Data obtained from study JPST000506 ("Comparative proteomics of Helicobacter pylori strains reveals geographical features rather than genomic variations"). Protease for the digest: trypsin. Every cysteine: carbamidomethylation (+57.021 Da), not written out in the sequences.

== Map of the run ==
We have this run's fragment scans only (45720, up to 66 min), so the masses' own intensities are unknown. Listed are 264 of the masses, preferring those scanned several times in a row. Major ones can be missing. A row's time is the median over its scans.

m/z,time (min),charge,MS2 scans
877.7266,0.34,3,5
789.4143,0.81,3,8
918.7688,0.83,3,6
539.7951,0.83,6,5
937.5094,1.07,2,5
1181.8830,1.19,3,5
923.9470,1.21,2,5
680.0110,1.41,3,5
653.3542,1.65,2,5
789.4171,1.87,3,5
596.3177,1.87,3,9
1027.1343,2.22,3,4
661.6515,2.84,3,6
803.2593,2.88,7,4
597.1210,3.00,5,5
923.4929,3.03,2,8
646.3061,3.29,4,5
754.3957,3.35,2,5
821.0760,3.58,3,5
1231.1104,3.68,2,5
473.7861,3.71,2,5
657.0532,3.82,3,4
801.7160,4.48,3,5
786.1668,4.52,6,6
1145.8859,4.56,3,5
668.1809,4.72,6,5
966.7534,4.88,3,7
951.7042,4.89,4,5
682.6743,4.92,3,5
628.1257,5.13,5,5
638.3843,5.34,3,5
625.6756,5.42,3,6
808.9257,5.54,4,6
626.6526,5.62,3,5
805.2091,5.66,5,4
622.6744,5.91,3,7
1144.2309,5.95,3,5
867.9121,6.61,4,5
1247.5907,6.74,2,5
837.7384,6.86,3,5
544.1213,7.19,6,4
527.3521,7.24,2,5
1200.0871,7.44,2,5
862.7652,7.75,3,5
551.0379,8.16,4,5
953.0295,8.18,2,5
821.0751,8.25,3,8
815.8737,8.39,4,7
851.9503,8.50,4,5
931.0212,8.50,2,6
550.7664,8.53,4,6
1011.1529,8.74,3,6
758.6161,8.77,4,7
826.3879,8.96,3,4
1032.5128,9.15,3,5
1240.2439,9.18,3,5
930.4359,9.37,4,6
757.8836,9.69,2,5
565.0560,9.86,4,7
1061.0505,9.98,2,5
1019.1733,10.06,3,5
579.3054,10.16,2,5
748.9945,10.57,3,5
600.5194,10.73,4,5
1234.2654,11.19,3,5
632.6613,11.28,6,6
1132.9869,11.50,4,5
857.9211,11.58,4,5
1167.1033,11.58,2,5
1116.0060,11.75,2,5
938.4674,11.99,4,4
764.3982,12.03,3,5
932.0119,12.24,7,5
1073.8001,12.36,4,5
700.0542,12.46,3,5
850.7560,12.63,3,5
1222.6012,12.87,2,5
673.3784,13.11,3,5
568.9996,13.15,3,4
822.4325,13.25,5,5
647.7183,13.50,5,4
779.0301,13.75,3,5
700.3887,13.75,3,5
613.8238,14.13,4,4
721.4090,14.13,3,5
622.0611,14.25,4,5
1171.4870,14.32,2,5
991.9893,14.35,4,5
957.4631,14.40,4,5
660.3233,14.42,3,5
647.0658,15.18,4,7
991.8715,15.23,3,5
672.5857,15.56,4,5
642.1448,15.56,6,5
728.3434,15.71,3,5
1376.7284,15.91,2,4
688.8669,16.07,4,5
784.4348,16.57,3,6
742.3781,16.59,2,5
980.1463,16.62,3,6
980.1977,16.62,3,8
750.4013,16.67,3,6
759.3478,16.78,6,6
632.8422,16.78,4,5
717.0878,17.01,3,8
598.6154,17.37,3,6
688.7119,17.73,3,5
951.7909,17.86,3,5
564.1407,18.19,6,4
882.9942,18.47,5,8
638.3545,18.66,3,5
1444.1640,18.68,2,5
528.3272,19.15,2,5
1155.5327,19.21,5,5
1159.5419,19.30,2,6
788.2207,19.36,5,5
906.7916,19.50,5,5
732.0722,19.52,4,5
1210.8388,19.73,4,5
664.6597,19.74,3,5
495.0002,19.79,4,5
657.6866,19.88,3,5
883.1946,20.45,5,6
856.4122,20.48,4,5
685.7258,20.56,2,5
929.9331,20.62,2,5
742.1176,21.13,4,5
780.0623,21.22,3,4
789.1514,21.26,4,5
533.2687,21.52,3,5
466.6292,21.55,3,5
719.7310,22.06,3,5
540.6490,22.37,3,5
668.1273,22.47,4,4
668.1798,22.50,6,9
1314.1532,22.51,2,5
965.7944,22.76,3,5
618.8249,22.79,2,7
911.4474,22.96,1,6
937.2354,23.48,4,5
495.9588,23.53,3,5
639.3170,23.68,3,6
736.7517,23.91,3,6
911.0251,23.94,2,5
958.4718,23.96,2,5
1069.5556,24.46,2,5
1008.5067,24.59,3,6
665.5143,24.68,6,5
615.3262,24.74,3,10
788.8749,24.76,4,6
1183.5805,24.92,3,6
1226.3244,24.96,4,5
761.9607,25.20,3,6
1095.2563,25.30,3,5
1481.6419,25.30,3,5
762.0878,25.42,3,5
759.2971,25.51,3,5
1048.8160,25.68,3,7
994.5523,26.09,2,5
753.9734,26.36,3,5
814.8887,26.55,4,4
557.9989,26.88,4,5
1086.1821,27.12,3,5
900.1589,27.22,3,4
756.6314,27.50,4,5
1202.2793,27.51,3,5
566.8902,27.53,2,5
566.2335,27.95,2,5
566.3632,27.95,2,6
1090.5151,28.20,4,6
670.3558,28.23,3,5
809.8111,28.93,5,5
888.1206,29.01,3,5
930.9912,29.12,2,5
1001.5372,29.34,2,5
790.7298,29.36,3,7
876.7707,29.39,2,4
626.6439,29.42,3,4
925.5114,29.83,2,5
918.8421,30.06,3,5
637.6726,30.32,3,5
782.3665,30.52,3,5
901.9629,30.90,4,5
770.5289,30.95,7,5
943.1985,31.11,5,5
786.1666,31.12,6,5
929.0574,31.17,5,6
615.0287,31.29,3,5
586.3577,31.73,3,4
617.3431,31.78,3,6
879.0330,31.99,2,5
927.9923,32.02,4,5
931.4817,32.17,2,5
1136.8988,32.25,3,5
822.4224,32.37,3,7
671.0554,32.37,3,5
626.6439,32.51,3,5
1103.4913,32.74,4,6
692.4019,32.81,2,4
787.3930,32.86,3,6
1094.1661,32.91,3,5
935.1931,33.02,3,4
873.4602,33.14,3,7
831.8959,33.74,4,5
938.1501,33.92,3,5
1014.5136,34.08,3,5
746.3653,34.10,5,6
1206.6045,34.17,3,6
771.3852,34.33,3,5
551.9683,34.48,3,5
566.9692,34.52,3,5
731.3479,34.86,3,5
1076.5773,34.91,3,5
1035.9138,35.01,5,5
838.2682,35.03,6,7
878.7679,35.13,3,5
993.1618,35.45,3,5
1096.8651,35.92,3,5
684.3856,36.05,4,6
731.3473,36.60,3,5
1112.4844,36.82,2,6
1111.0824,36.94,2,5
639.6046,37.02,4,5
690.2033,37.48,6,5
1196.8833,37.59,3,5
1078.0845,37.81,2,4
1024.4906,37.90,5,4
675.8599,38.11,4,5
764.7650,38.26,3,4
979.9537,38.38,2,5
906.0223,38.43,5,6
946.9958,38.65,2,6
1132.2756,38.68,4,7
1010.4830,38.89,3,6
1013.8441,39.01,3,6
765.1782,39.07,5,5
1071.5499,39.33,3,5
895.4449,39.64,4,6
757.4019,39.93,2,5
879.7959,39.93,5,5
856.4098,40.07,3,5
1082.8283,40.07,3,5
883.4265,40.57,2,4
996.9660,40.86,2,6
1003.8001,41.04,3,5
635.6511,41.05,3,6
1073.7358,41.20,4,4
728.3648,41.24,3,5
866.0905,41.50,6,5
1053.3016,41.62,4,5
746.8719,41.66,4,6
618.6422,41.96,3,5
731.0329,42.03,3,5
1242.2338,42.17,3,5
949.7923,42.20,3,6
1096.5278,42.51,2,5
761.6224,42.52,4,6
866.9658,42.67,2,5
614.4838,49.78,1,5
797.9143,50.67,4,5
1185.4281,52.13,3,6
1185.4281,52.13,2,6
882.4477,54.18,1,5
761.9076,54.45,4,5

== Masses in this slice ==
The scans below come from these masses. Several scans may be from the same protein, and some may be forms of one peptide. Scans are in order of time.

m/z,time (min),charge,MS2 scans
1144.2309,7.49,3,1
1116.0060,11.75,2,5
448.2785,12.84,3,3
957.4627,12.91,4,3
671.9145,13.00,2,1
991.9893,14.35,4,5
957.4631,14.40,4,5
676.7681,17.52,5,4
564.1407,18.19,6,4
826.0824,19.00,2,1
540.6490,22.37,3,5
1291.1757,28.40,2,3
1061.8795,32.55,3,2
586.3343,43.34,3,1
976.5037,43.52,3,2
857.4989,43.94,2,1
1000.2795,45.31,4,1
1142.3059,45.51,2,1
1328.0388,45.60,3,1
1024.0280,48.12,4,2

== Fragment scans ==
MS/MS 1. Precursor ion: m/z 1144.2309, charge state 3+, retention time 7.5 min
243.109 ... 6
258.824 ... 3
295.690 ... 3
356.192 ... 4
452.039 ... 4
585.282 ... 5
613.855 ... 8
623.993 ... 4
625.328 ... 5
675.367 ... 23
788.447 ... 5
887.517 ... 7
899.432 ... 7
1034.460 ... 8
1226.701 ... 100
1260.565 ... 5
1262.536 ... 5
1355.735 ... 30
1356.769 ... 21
Matches:
  NQLTSVGDEGGFAPNFNNNVEPLEVISQAIEK [0.60]
  something else [0.40]
Ion assignments:
243.109 → b2
356.192 → b3
613.855 → y11^2+
625.328 → b6-H2O
675.367 → y6
788.447 → y7
887.517 → y8
1226.701 → y11
1355.735 → y12

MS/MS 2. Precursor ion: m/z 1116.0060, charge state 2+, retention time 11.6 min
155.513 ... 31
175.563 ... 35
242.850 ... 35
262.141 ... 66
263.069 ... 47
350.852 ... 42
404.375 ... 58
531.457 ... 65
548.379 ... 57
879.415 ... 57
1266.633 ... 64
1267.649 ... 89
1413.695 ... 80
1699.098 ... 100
Matches:
  ADM(ox)YTYGFGTDMLFNIIDK [0.60]
  something else [0.40]
Ion assignments:
262.141 → y2
1266.633 → y11
1413.695 → y12

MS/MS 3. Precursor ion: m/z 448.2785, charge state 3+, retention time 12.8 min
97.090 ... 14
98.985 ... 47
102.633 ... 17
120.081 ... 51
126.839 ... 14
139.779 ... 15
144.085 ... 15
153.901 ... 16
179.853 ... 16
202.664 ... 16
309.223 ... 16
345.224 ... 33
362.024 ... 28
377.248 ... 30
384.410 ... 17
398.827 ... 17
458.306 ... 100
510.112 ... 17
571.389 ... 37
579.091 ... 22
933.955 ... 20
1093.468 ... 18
Matches:
  AFNVLNILIAVR [0.90]
Ion assignments:
120.081 → Imm-F
345.224 → y3
458.306 → y4
571.389 → y5

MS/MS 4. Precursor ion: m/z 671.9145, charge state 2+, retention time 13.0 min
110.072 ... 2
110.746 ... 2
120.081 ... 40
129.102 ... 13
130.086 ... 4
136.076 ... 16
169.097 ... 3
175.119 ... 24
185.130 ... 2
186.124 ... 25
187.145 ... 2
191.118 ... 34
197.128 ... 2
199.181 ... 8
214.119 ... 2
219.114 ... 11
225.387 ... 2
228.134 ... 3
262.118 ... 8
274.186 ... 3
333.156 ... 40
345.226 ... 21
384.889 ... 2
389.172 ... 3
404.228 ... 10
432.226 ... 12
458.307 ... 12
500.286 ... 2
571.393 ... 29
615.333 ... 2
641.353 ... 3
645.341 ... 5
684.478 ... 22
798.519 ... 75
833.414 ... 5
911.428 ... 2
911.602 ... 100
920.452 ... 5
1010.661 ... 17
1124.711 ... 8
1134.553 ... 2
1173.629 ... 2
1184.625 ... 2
The same neutral mass as scan 3, in a different charge state and at about the same time. Recurring here: scan 3's y3, y4 and y5.
Matches:
  AFNVLNILIAVR [0.99]
Ion assignments:
120.081 → Imm-F
175.119 → y1
185.130 → int. IA
186.124 → int. NV-CO
191.118 → a2
214.119 → int. NV
219.114 → b2
228.134 → int. LN
262.118 → int. FN
274.186 → y2
333.156 → b3
345.226 → y3
404.228 → a4
432.226 → b4
458.307 → y4
571.393 → y5
684.478 → y6
798.519 → y7
911.602 → y8
1010.661 → y9
1124.711 → y10

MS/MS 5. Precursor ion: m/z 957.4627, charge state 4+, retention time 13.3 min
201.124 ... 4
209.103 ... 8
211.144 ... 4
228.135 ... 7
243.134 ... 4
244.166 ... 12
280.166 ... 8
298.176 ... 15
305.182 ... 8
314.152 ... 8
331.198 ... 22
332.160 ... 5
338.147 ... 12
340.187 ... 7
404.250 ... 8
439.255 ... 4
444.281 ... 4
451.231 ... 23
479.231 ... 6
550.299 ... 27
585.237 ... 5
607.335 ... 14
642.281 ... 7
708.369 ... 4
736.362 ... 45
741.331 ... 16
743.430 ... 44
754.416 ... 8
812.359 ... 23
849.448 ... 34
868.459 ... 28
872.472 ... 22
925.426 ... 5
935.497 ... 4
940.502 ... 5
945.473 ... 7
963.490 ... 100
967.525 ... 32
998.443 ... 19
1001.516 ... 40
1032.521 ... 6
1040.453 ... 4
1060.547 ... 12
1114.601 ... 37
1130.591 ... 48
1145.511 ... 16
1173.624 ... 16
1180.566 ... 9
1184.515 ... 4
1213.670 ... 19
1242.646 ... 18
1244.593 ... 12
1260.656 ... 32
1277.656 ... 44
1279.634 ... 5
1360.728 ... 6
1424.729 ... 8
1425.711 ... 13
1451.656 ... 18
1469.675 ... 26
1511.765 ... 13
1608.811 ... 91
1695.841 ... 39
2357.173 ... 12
Matches:
  SINYYHFN(deam)GSLTAPPCTEGVAWFVIEEPLEVSAK [0.80]
  SIN(deam)YYHFNGSLTAPPCTEGVAWFVIEEPLEVSAK [0.05]
Ion assignments under the best match:
201.124 → b2
228.135 → int. GVA
305.182 → y3
340.187 → int. EPL
404.250 → y4
439.255 → int. PLEV
585.237 → int. PPCTE
607.335 → y11^2+
743.430 → y7
872.472 → y8
925.426 → b7
1001.516 → y9
1040.453 → b8
1114.601 → y10
1184.515 → b10
1213.670 → y11
1360.728 → y12
1451.656 → b13-H2O
1469.675 → b13

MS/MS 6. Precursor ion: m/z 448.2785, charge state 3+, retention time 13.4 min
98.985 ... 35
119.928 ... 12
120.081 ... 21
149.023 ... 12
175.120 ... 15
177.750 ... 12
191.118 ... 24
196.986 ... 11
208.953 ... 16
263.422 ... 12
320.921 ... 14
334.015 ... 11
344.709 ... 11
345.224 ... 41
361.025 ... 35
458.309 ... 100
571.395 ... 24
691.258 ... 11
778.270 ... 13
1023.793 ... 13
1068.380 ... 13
The same precursor as scan 3. The peaks in common include that scan's y3, y4 and y5.
Matches:
  AFNVLNILIAVR [0.90]
Ion assignments:
120.081 → Imm-F
175.120 → y1
191.118 → a2
345.224 → y3
458.309 → y4
571.395 → y5

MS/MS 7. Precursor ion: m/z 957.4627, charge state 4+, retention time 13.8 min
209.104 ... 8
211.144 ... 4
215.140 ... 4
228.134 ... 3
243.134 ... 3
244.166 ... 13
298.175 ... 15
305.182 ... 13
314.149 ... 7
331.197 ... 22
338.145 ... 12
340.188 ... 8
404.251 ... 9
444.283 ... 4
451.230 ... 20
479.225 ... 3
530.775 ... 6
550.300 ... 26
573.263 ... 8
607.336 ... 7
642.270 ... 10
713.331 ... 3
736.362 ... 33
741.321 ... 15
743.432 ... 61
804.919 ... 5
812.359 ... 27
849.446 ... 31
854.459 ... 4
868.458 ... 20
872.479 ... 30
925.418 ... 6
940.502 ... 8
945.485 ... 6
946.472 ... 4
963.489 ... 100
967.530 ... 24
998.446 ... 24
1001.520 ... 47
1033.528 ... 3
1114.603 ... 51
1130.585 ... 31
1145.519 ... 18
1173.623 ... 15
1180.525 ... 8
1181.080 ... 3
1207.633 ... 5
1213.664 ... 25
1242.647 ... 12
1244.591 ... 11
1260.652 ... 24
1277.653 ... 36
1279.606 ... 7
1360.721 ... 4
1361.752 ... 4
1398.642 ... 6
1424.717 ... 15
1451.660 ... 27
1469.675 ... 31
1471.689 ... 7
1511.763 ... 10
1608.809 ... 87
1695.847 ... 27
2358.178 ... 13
Matches:
  SINYYHFN(deam)GSLTAPPCTEGVAWFVIEEPLEVSAK [0.85]
  something else [0.15]
Ion assignments:
228.134 → int. GVA
305.182 → y3
340.188 → int. EPL
404.251 → y4
607.336 → y11^2+
743.432 → y7
854.459 → y8-H2O
872.479 → y8
925.418 → b7
1001.520 → y9
1114.603 → y10
1213.664 → y11
1360.721 → y12
1398.642 → b12
1451.660 → b13-H2O
1469.675 → b13
2358.178 → y21

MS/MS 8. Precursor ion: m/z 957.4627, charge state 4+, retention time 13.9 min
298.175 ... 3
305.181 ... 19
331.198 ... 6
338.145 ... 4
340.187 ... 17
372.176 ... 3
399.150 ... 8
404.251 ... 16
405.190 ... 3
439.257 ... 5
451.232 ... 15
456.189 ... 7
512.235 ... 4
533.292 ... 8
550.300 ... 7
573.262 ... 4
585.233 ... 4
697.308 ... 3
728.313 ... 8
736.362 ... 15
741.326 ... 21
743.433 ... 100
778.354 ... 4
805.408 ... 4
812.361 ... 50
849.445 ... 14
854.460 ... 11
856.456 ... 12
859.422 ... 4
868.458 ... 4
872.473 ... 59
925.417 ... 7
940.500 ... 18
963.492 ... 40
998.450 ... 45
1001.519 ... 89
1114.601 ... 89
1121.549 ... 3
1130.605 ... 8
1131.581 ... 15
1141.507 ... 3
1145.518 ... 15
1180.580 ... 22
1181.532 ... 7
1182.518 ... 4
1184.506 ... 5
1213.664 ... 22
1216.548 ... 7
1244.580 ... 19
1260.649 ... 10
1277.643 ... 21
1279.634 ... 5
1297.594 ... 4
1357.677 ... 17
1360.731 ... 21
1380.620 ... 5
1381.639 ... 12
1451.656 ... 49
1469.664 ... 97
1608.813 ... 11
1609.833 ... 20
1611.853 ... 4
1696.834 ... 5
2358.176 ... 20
The same precursor as scan 7 and at about the same time. The peaks in common include scan 7's y4, y7, y8, y9, y10, y11, y12 and y21.
Matches:
  SINYYHFN(deam)GSLTAPPCTEGVAWFVIEEPLEVSAK [0.85]
  something else [0.15]
Ion assignments:
305.181 → y3
340.187 → int. EPL
372.176 → int. IEE
404.251 → y4
405.190 → int. AWF
439.257 → int. PLEV
456.189 → int. PPCT
533.292 → y5
585.233 → int. PPCTE
743.433 → y7
778.354 → b6
854.460 → y8-H2O
872.473 → y8
925.417 → b7
1001.519 → y9
1114.601 → y10
1184.506 → b10
1213.664 → y11
1297.594 → b11
1360.731 → y12
1380.620 → b12-H2O
1451.656 → b13-H2O
1469.664 → b13
2358.176 → y21

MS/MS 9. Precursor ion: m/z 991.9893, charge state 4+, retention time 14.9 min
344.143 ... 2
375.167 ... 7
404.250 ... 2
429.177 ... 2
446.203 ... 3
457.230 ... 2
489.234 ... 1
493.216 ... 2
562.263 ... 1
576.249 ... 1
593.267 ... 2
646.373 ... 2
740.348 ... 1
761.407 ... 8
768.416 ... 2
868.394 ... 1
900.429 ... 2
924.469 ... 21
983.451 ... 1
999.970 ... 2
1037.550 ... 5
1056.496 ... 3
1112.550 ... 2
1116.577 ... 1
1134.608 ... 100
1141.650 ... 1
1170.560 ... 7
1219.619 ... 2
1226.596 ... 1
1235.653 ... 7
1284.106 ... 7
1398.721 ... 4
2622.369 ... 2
Matches:
  NPYAFFQN(deam)HTQAHIEPTILDLDYTPLYDLESGIK [0.55]
  NPYAFFQNHTQ(deam)AHIEPTILDLDYTPLYDLESGIK [0.20]
  something else [0.25]
Ion assignments under the best match:
344.143 → int. DLD
375.167 → b3
404.250 → y4
429.177 → b4-NH3
446.203 → b4
457.230 → int. LDLD
489.234 → int. PLYD
576.249 → b5-NH3
593.267 → b5
646.373 → y6
740.348 → b6
761.407 → y7
868.394 → b7
924.469 → y8
1037.550 → y9
1112.550 → b19^2+
1116.577 → y10-H2O
1134.608 → y10
1226.596 → b21^2+
1235.653 → y11
1284.106 → b22^2+
1398.721 → y12

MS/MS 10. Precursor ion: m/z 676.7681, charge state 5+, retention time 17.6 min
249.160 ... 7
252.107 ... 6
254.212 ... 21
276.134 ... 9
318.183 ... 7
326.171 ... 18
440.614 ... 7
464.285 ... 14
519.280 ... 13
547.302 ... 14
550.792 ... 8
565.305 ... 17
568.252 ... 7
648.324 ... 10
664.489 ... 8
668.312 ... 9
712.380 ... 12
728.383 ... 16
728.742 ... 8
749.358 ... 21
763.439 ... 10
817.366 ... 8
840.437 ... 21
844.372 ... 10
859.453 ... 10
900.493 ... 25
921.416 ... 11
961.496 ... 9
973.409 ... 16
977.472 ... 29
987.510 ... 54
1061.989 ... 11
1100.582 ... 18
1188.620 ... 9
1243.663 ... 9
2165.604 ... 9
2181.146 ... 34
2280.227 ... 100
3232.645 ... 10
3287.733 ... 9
Matches:
  VNHTIFQFLVNVGIRTNIFEHHGIEFGIK [0.90]
Ion assignments:
252.107 → int. NH
276.134 → int. FQ
318.183 → int. FGI
464.285 → y4
519.280 → y9^2+
547.302 → b5-H2O
550.792 → b9^2+
565.305 → b5
648.324 → y11-H2O^2+
712.380 → b6
763.439 → y7
840.437 → b7
900.493 → y8
987.510 → b8
1100.582 → b9
2181.146 → y19
2280.227 → y20

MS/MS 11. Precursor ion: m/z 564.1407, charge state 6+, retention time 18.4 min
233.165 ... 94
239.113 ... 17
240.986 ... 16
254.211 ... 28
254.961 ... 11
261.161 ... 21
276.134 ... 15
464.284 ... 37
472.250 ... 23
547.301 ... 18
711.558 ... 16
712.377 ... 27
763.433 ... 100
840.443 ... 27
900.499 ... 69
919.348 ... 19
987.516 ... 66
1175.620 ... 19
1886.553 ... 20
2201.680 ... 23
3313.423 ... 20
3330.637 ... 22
Same neutral mass as scan 10, at another charge. Shared peaks include that scan's b6, b7, b8, y4, y7 and y8.
Matches:
  VNHTIFQFLVNVGIRTNIFEHHGIEFGIK [0.60]
  something else [0.40]
Ion assignments:
233.165 → int. IF-CO
239.113 → int. HT
261.161 → int. IF
276.134 → int. FQ
464.284 → y4
547.301 → b5-H2O
712.377 → b6
763.433 → y7
840.443 → b7
900.499 → y8
987.516 → b8

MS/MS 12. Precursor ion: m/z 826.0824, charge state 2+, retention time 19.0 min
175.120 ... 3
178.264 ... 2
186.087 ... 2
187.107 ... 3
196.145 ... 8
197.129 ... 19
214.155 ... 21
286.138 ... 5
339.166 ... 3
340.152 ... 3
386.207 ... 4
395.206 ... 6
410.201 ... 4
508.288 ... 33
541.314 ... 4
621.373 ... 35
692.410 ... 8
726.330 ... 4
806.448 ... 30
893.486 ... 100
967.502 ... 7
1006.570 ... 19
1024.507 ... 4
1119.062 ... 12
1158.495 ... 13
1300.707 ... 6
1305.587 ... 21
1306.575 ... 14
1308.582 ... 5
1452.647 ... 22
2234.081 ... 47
Matches: unassigned
Several fragments fit a peptide of similar m/z: QIDADFDRVDFFISNAIIYGR [z=3] - y1 175.120, y3 395.206, y4 508.288, y5 621.373, y6 692.410, y7 806.448, y8 893.486, y9 1006.570, y11 1300.707, y19 2234.081

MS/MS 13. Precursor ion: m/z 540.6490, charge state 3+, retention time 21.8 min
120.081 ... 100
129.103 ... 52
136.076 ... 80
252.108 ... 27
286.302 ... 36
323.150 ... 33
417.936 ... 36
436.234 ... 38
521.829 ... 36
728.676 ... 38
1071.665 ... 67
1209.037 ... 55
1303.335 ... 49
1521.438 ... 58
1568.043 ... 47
Matches:
  NHALLQYFLIIFK [0.90]
Ion assignments:
120.081 → Imm-F
129.103 → y1-H2O
136.076 → Imm-Y
252.108 → b2
323.150 → b3
436.234 → b4

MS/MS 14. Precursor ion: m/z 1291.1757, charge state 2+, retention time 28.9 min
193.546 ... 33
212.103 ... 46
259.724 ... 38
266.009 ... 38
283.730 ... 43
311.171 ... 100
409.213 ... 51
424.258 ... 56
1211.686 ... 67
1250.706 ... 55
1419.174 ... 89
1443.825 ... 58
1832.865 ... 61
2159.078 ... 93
Matches:
  NPVLPIDAETLSADEALECVLLAK [0.60]
  something else [0.40]
Ion assignments:
212.103 → b2
311.171 → b3
424.258 → b4

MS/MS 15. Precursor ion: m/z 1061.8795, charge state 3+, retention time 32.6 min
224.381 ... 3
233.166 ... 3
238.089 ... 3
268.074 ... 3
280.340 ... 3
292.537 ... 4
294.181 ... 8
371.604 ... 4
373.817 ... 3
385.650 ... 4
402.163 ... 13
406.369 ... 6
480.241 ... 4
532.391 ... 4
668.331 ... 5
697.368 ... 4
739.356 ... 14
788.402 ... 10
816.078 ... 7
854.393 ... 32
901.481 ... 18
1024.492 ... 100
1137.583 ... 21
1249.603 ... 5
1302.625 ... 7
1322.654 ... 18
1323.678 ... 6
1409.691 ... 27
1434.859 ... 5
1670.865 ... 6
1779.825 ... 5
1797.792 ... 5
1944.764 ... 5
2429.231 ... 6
Matches:
  AIGPYSQAIATNDLVFVSGQLGIDATTGEFK [0.60]
  something else [0.40]
Ion assignments:
294.181 → y2
480.241 → y4
788.402 → b8
901.481 → b9
1302.625 → b13

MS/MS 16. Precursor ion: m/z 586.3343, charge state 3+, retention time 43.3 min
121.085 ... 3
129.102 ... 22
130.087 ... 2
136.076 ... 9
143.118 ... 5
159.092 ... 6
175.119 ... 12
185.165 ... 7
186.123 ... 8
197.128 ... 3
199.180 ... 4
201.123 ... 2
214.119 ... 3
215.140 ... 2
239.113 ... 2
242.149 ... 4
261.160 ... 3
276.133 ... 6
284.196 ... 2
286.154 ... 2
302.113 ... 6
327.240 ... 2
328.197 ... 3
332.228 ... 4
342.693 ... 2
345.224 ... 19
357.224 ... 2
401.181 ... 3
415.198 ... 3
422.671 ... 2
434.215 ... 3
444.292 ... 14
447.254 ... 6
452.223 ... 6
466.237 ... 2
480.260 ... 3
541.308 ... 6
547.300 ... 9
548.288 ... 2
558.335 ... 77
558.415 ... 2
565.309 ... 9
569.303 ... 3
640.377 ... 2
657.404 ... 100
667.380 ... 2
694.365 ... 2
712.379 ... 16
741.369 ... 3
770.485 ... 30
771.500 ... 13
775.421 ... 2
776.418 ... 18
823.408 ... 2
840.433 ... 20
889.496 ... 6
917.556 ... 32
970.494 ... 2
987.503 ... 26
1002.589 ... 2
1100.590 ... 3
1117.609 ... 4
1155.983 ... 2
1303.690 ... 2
Compared with scan 10, this peptide measures about 1622.82 Da lighter. The peaks in common include that scan's b5, b6, b7, b8 and b9. Shifted by that mass: scan 10's y19 to 558.335 (y5 here), y20 to 657.404 (y6 here).
Matches:
  VNHTIFQFLVNVGIR [0.99]
Ion assignments:
175.119 → y1
186.123 → a2
197.128 → int. TI-H2O
214.119 → b2
215.140 → int. TI
239.113 → int. HT
261.160 → int. IF
276.133 → int. FQ
328.197 → y3-NH3
345.224 → y3
434.215 → b4-H2O
444.292 → y4
452.223 → b4
541.308 → y5-NH3
547.300 → b5-H2O
548.288 → b5-NH3
558.335 → y5
565.309 → b5
640.377 → y6-NH3
657.404 → y6
694.365 → b6-H2O
712.379 → b6
770.485 → y7
823.408 → b7-NH3
840.433 → b7
917.556 → y8
987.503 → b8
1100.590 → b9

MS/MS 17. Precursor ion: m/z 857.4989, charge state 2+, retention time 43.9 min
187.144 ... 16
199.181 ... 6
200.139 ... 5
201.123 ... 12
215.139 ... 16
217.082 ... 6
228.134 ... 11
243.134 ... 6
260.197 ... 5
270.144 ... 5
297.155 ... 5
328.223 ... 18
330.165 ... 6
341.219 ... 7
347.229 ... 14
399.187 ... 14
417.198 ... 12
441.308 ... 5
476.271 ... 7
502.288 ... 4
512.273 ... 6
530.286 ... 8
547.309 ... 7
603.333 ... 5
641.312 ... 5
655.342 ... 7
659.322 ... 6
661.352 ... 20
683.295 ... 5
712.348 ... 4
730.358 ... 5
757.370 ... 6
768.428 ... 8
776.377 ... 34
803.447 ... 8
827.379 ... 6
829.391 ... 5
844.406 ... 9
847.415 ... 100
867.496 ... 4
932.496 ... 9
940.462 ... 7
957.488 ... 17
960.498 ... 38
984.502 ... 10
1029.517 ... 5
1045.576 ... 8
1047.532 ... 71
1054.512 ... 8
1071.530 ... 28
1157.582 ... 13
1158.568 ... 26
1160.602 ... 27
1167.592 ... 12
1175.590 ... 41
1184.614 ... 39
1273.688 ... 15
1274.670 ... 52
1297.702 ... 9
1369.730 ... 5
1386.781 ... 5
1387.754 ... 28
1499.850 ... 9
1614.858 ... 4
Matches:
  TLLILDLESILDDLK [0.99]
Ion assignments:
187.144 → a2
215.139 → b2
260.197 → y2
328.223 → b3
441.308 → b4
603.333 → y5
803.447 → y7
932.496 → y8
1045.576 → y9
1160.602 → y10
1273.688 → y11
1386.781 → y12
1499.850 → y13
Probable second peptide in the scan: SLSEIEANINILVQSIADNAESIK [z=3] - b2 201.123, y3 347.229, b4 417.198, y4 476.271, y5 547.309, b6 659.322, y6 661.352, b7 730.358, y7 776.377, b8 844.406, y8 847.415, b9 957.488, y9 960.498, y10 1047.532, b10 1071.530, y11 1175.590, b11 1184.614, b12 1297.702, y15 1614.858

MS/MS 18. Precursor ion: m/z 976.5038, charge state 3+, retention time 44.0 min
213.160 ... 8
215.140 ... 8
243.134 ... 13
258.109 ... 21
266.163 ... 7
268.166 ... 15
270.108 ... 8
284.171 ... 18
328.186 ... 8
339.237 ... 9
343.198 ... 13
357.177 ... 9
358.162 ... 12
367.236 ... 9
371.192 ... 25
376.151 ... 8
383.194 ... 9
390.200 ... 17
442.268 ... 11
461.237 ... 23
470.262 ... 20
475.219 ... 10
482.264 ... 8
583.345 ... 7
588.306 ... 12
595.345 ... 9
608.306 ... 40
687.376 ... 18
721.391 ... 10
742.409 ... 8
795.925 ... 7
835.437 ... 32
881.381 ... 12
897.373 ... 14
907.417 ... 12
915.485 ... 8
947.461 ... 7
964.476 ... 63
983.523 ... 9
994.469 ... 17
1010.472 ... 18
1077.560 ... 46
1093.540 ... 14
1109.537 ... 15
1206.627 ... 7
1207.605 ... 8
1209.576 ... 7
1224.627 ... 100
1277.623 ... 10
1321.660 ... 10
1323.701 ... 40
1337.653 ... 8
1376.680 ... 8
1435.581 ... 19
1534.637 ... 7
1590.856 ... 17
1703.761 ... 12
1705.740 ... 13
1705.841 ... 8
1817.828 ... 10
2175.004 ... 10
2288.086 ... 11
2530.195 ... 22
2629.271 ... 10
Matches:
  FM(ox)QPDYVLVIDPGLVFIENIFANEK [0.99]
Ion assignments:
213.160 → int. VL
215.140 → int. IE-CO
243.134 → int. IE
268.166 → int. PGL
270.108 → int. DPG
328.186 → int. VID
357.177 → int. IEN
367.236 → int. PGLV
376.151 → int. PDY
383.194 → int. IDPG
390.200 → y3
461.237 → y4
470.262 → int. IENI
475.219 → int. PDYV
588.306 → int. PDYVL
608.306 → y5
687.376 → int. PDYVLV
721.391 → y6
835.437 → y7
964.476 → y8
1010.472 → b8
1077.560 → y9
1109.537 → b9
1206.627 → y10-H2O
1207.605 → y10-NH3
1224.627 → y10
1323.701 → y11
1337.653 → b11
1590.856 → y14

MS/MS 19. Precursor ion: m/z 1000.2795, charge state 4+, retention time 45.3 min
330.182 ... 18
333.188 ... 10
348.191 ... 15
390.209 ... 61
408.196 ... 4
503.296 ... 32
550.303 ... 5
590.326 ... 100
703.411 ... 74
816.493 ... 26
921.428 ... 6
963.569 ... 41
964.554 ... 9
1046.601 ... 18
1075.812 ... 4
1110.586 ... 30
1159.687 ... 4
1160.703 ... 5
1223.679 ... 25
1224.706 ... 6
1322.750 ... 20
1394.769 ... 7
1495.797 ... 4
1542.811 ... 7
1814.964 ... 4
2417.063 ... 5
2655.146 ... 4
Matches:
  VFTIANFFSSNHDFITGFFVVLTAVLM(ox)FLISLGASR [0.90]
Ion assignments:
330.182 → b3-H2O
333.188 → y3
348.191 → b3
390.209 → y4
408.196 → int. LM(ox)F
503.296 → y5
590.326 → y6
703.411 → y7
816.493 → y8
963.569 → y9
1046.601 → y10-CH4SO
1110.586 → y10
1159.687 → y11-CH4SO
1223.679 → y11
1322.750 → y12

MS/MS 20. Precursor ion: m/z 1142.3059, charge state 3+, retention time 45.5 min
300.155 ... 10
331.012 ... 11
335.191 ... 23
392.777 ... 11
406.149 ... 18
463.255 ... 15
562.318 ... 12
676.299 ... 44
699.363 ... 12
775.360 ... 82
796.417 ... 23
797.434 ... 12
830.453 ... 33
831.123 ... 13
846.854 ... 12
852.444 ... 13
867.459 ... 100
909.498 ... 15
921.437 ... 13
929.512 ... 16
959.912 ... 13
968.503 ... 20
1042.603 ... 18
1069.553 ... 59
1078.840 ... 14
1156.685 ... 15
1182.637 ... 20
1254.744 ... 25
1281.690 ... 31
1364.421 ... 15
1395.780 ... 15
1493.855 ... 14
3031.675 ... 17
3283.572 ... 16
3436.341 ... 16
Matches:
  VESM(ox)NVVPFIDIMLVLLVIVLTTASFVQTSK isolated at M+2 [0.90]
Ion assignments:
335.191 → y3
463.255 → y4
562.318 → y5
676.299 → b6
775.360 → b7
796.417 → y7
867.459 → y8
968.503 → y9
1069.553 → y10
1182.637 → y11
1281.690 → y12
1493.855 → y14

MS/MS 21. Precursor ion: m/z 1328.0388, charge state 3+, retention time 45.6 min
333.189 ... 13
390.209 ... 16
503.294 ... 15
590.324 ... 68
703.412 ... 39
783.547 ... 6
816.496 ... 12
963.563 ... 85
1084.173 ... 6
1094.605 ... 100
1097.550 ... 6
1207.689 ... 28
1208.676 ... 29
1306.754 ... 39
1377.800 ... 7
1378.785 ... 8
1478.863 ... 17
Relative to scan 19, the neutral mass is about 15.99 Da lighter. Shared peaks include scan 19's y3, y4, y5, y6, y7, y8 and y9. Moved by the same mass: that scan's y10 to 1094.605, y11 to 1207.689, y12 to 1306.754.
Matches:
  VFTIANFFSSNHDFITGFFVVLTAVLMFLISLGASR [0.90]
Ion assignments:
333.189 → y3
390.209 → y4
503.294 → y5
590.324 → y6
703.412 → y7
816.496 → y8
963.563 → y9
1094.605 → y10
1207.689 → y11
1306.754 → y12
1377.800 → y13

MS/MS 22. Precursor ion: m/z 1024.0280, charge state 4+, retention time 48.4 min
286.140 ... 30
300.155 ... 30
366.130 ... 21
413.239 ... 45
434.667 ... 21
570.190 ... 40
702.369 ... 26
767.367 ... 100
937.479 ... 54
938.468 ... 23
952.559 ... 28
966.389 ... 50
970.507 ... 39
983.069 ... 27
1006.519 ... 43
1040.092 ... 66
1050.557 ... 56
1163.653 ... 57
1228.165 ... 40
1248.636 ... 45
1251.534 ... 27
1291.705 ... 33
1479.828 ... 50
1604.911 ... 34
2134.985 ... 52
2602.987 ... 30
Matches:
  GM(ox)YDSPIDAAVDLYLDFLNVFISILQIIGIFSDRDK [0.90]
Ion assignments:
286.140 → int. AVD
300.155 → int. IDA
366.130 → int. YDS
570.190 → b5
767.367 → y6
937.479 → y8
966.389 → b9
1050.557 → y9
1163.653 → y10
1251.534 → b12
1291.705 → y11
1604.911 → y14

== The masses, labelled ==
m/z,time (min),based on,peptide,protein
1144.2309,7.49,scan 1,NQLTSVGDEGGFAPNFNNNVEPLEVISQAIEK (uncertain),"a variant or close relative of eno, if the peptide is right"
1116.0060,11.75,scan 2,ADM(ox)YTYGFGTDMLFNIIDK (uncertain),"Outer membrane protein (A0A7K1NZG1), if the peptide is right"
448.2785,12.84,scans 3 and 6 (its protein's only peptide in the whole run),AFNVLNILIAVR,Type-2 restriction enzyme (A0A7K1NZ40) (rests on one peptide)
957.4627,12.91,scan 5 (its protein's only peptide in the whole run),SINYYHFN(deam)GSLTAPPCTEGVAWFVIEEPLEVSAK (site uncertain),cah (rests on one peptide)
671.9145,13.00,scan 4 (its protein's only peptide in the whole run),AFNVLNILIAVR,Type-2 restriction enzyme (A0A7K1NZ40) (rests on one peptide)
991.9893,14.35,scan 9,NPYAFFQN(deam)HTQAHIEPTILDLDYTPLYDLESGIK (uncertain),"rfaD, if the peptide is right"
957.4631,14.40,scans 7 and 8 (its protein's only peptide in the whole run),SINYYHFN(deam)GSLTAPPCTEGVAWFVIEEPLEVSAK,cah (rests on one peptide)
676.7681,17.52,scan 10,VNHTIFQFLVNVGIRTNIFEHHGIEFGIK,Outer membrane protein (A0A7K1NZG1)
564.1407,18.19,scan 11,VNHTIFQFLVNVGIRTNIFEHHGIEFGIK (uncertain),"Outer membrane protein (A0A7K1NZG1), if the peptide is right"
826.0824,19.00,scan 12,unknown,-
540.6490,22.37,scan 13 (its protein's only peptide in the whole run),NHALLQYFLIIFK,minC (rests on one peptide)
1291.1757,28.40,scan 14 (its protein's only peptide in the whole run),NPVLPIDAETLSADEALECVLLAK (uncertain),"bioB, if the peptide is right (rests on one peptide)"
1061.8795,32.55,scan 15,AIGPYSQAIATNDLVFVSGQLGIDATTGEFK (uncertain),"RidA family protein (A0A293SER6), if the peptide is right"
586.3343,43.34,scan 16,VNHTIFQFLVNVGIR,Outer membrane protein (A0A7K1NZG1)
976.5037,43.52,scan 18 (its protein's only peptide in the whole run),FM(ox)QPDYVLVIDPGLVFIENIFANEK,porG (rests on one peptide)
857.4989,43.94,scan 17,TLLILDLESILDDLK,cheV3
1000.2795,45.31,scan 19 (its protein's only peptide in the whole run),VFTIANFFSSNHDFITGFFVVLTAVLM(ox)FLISLGASR,atpB (rests on one peptide)
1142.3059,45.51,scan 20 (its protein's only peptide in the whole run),VESM(ox)NVVPFIDIMLVLLVIVLTTASFVQTSK isolated at M+2,Biopolymer transporter ExbD (A0A0K9MPI7) (rests on one peptide)
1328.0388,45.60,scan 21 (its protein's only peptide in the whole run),VFTIANFFSSNHDFITGFFVVLTAVLMFLISLGASR,atpB (rests on one peptide)
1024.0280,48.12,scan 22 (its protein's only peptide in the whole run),GM(ox)YDSPIDAAVDLYLDFLNVFISILQIIGIFSDRDK,Bax inhibitor-1/YccA family protein (A0AAX0RJQ2) (rests on one peptide)

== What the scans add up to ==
- Scans 10 and 16: 2 peptides of Outer membrane protein (F7218_02955, A0A7K1NZG1). These scans cover residues 302-330 of its 388 residues. Scans 2 and 11 may belong here too.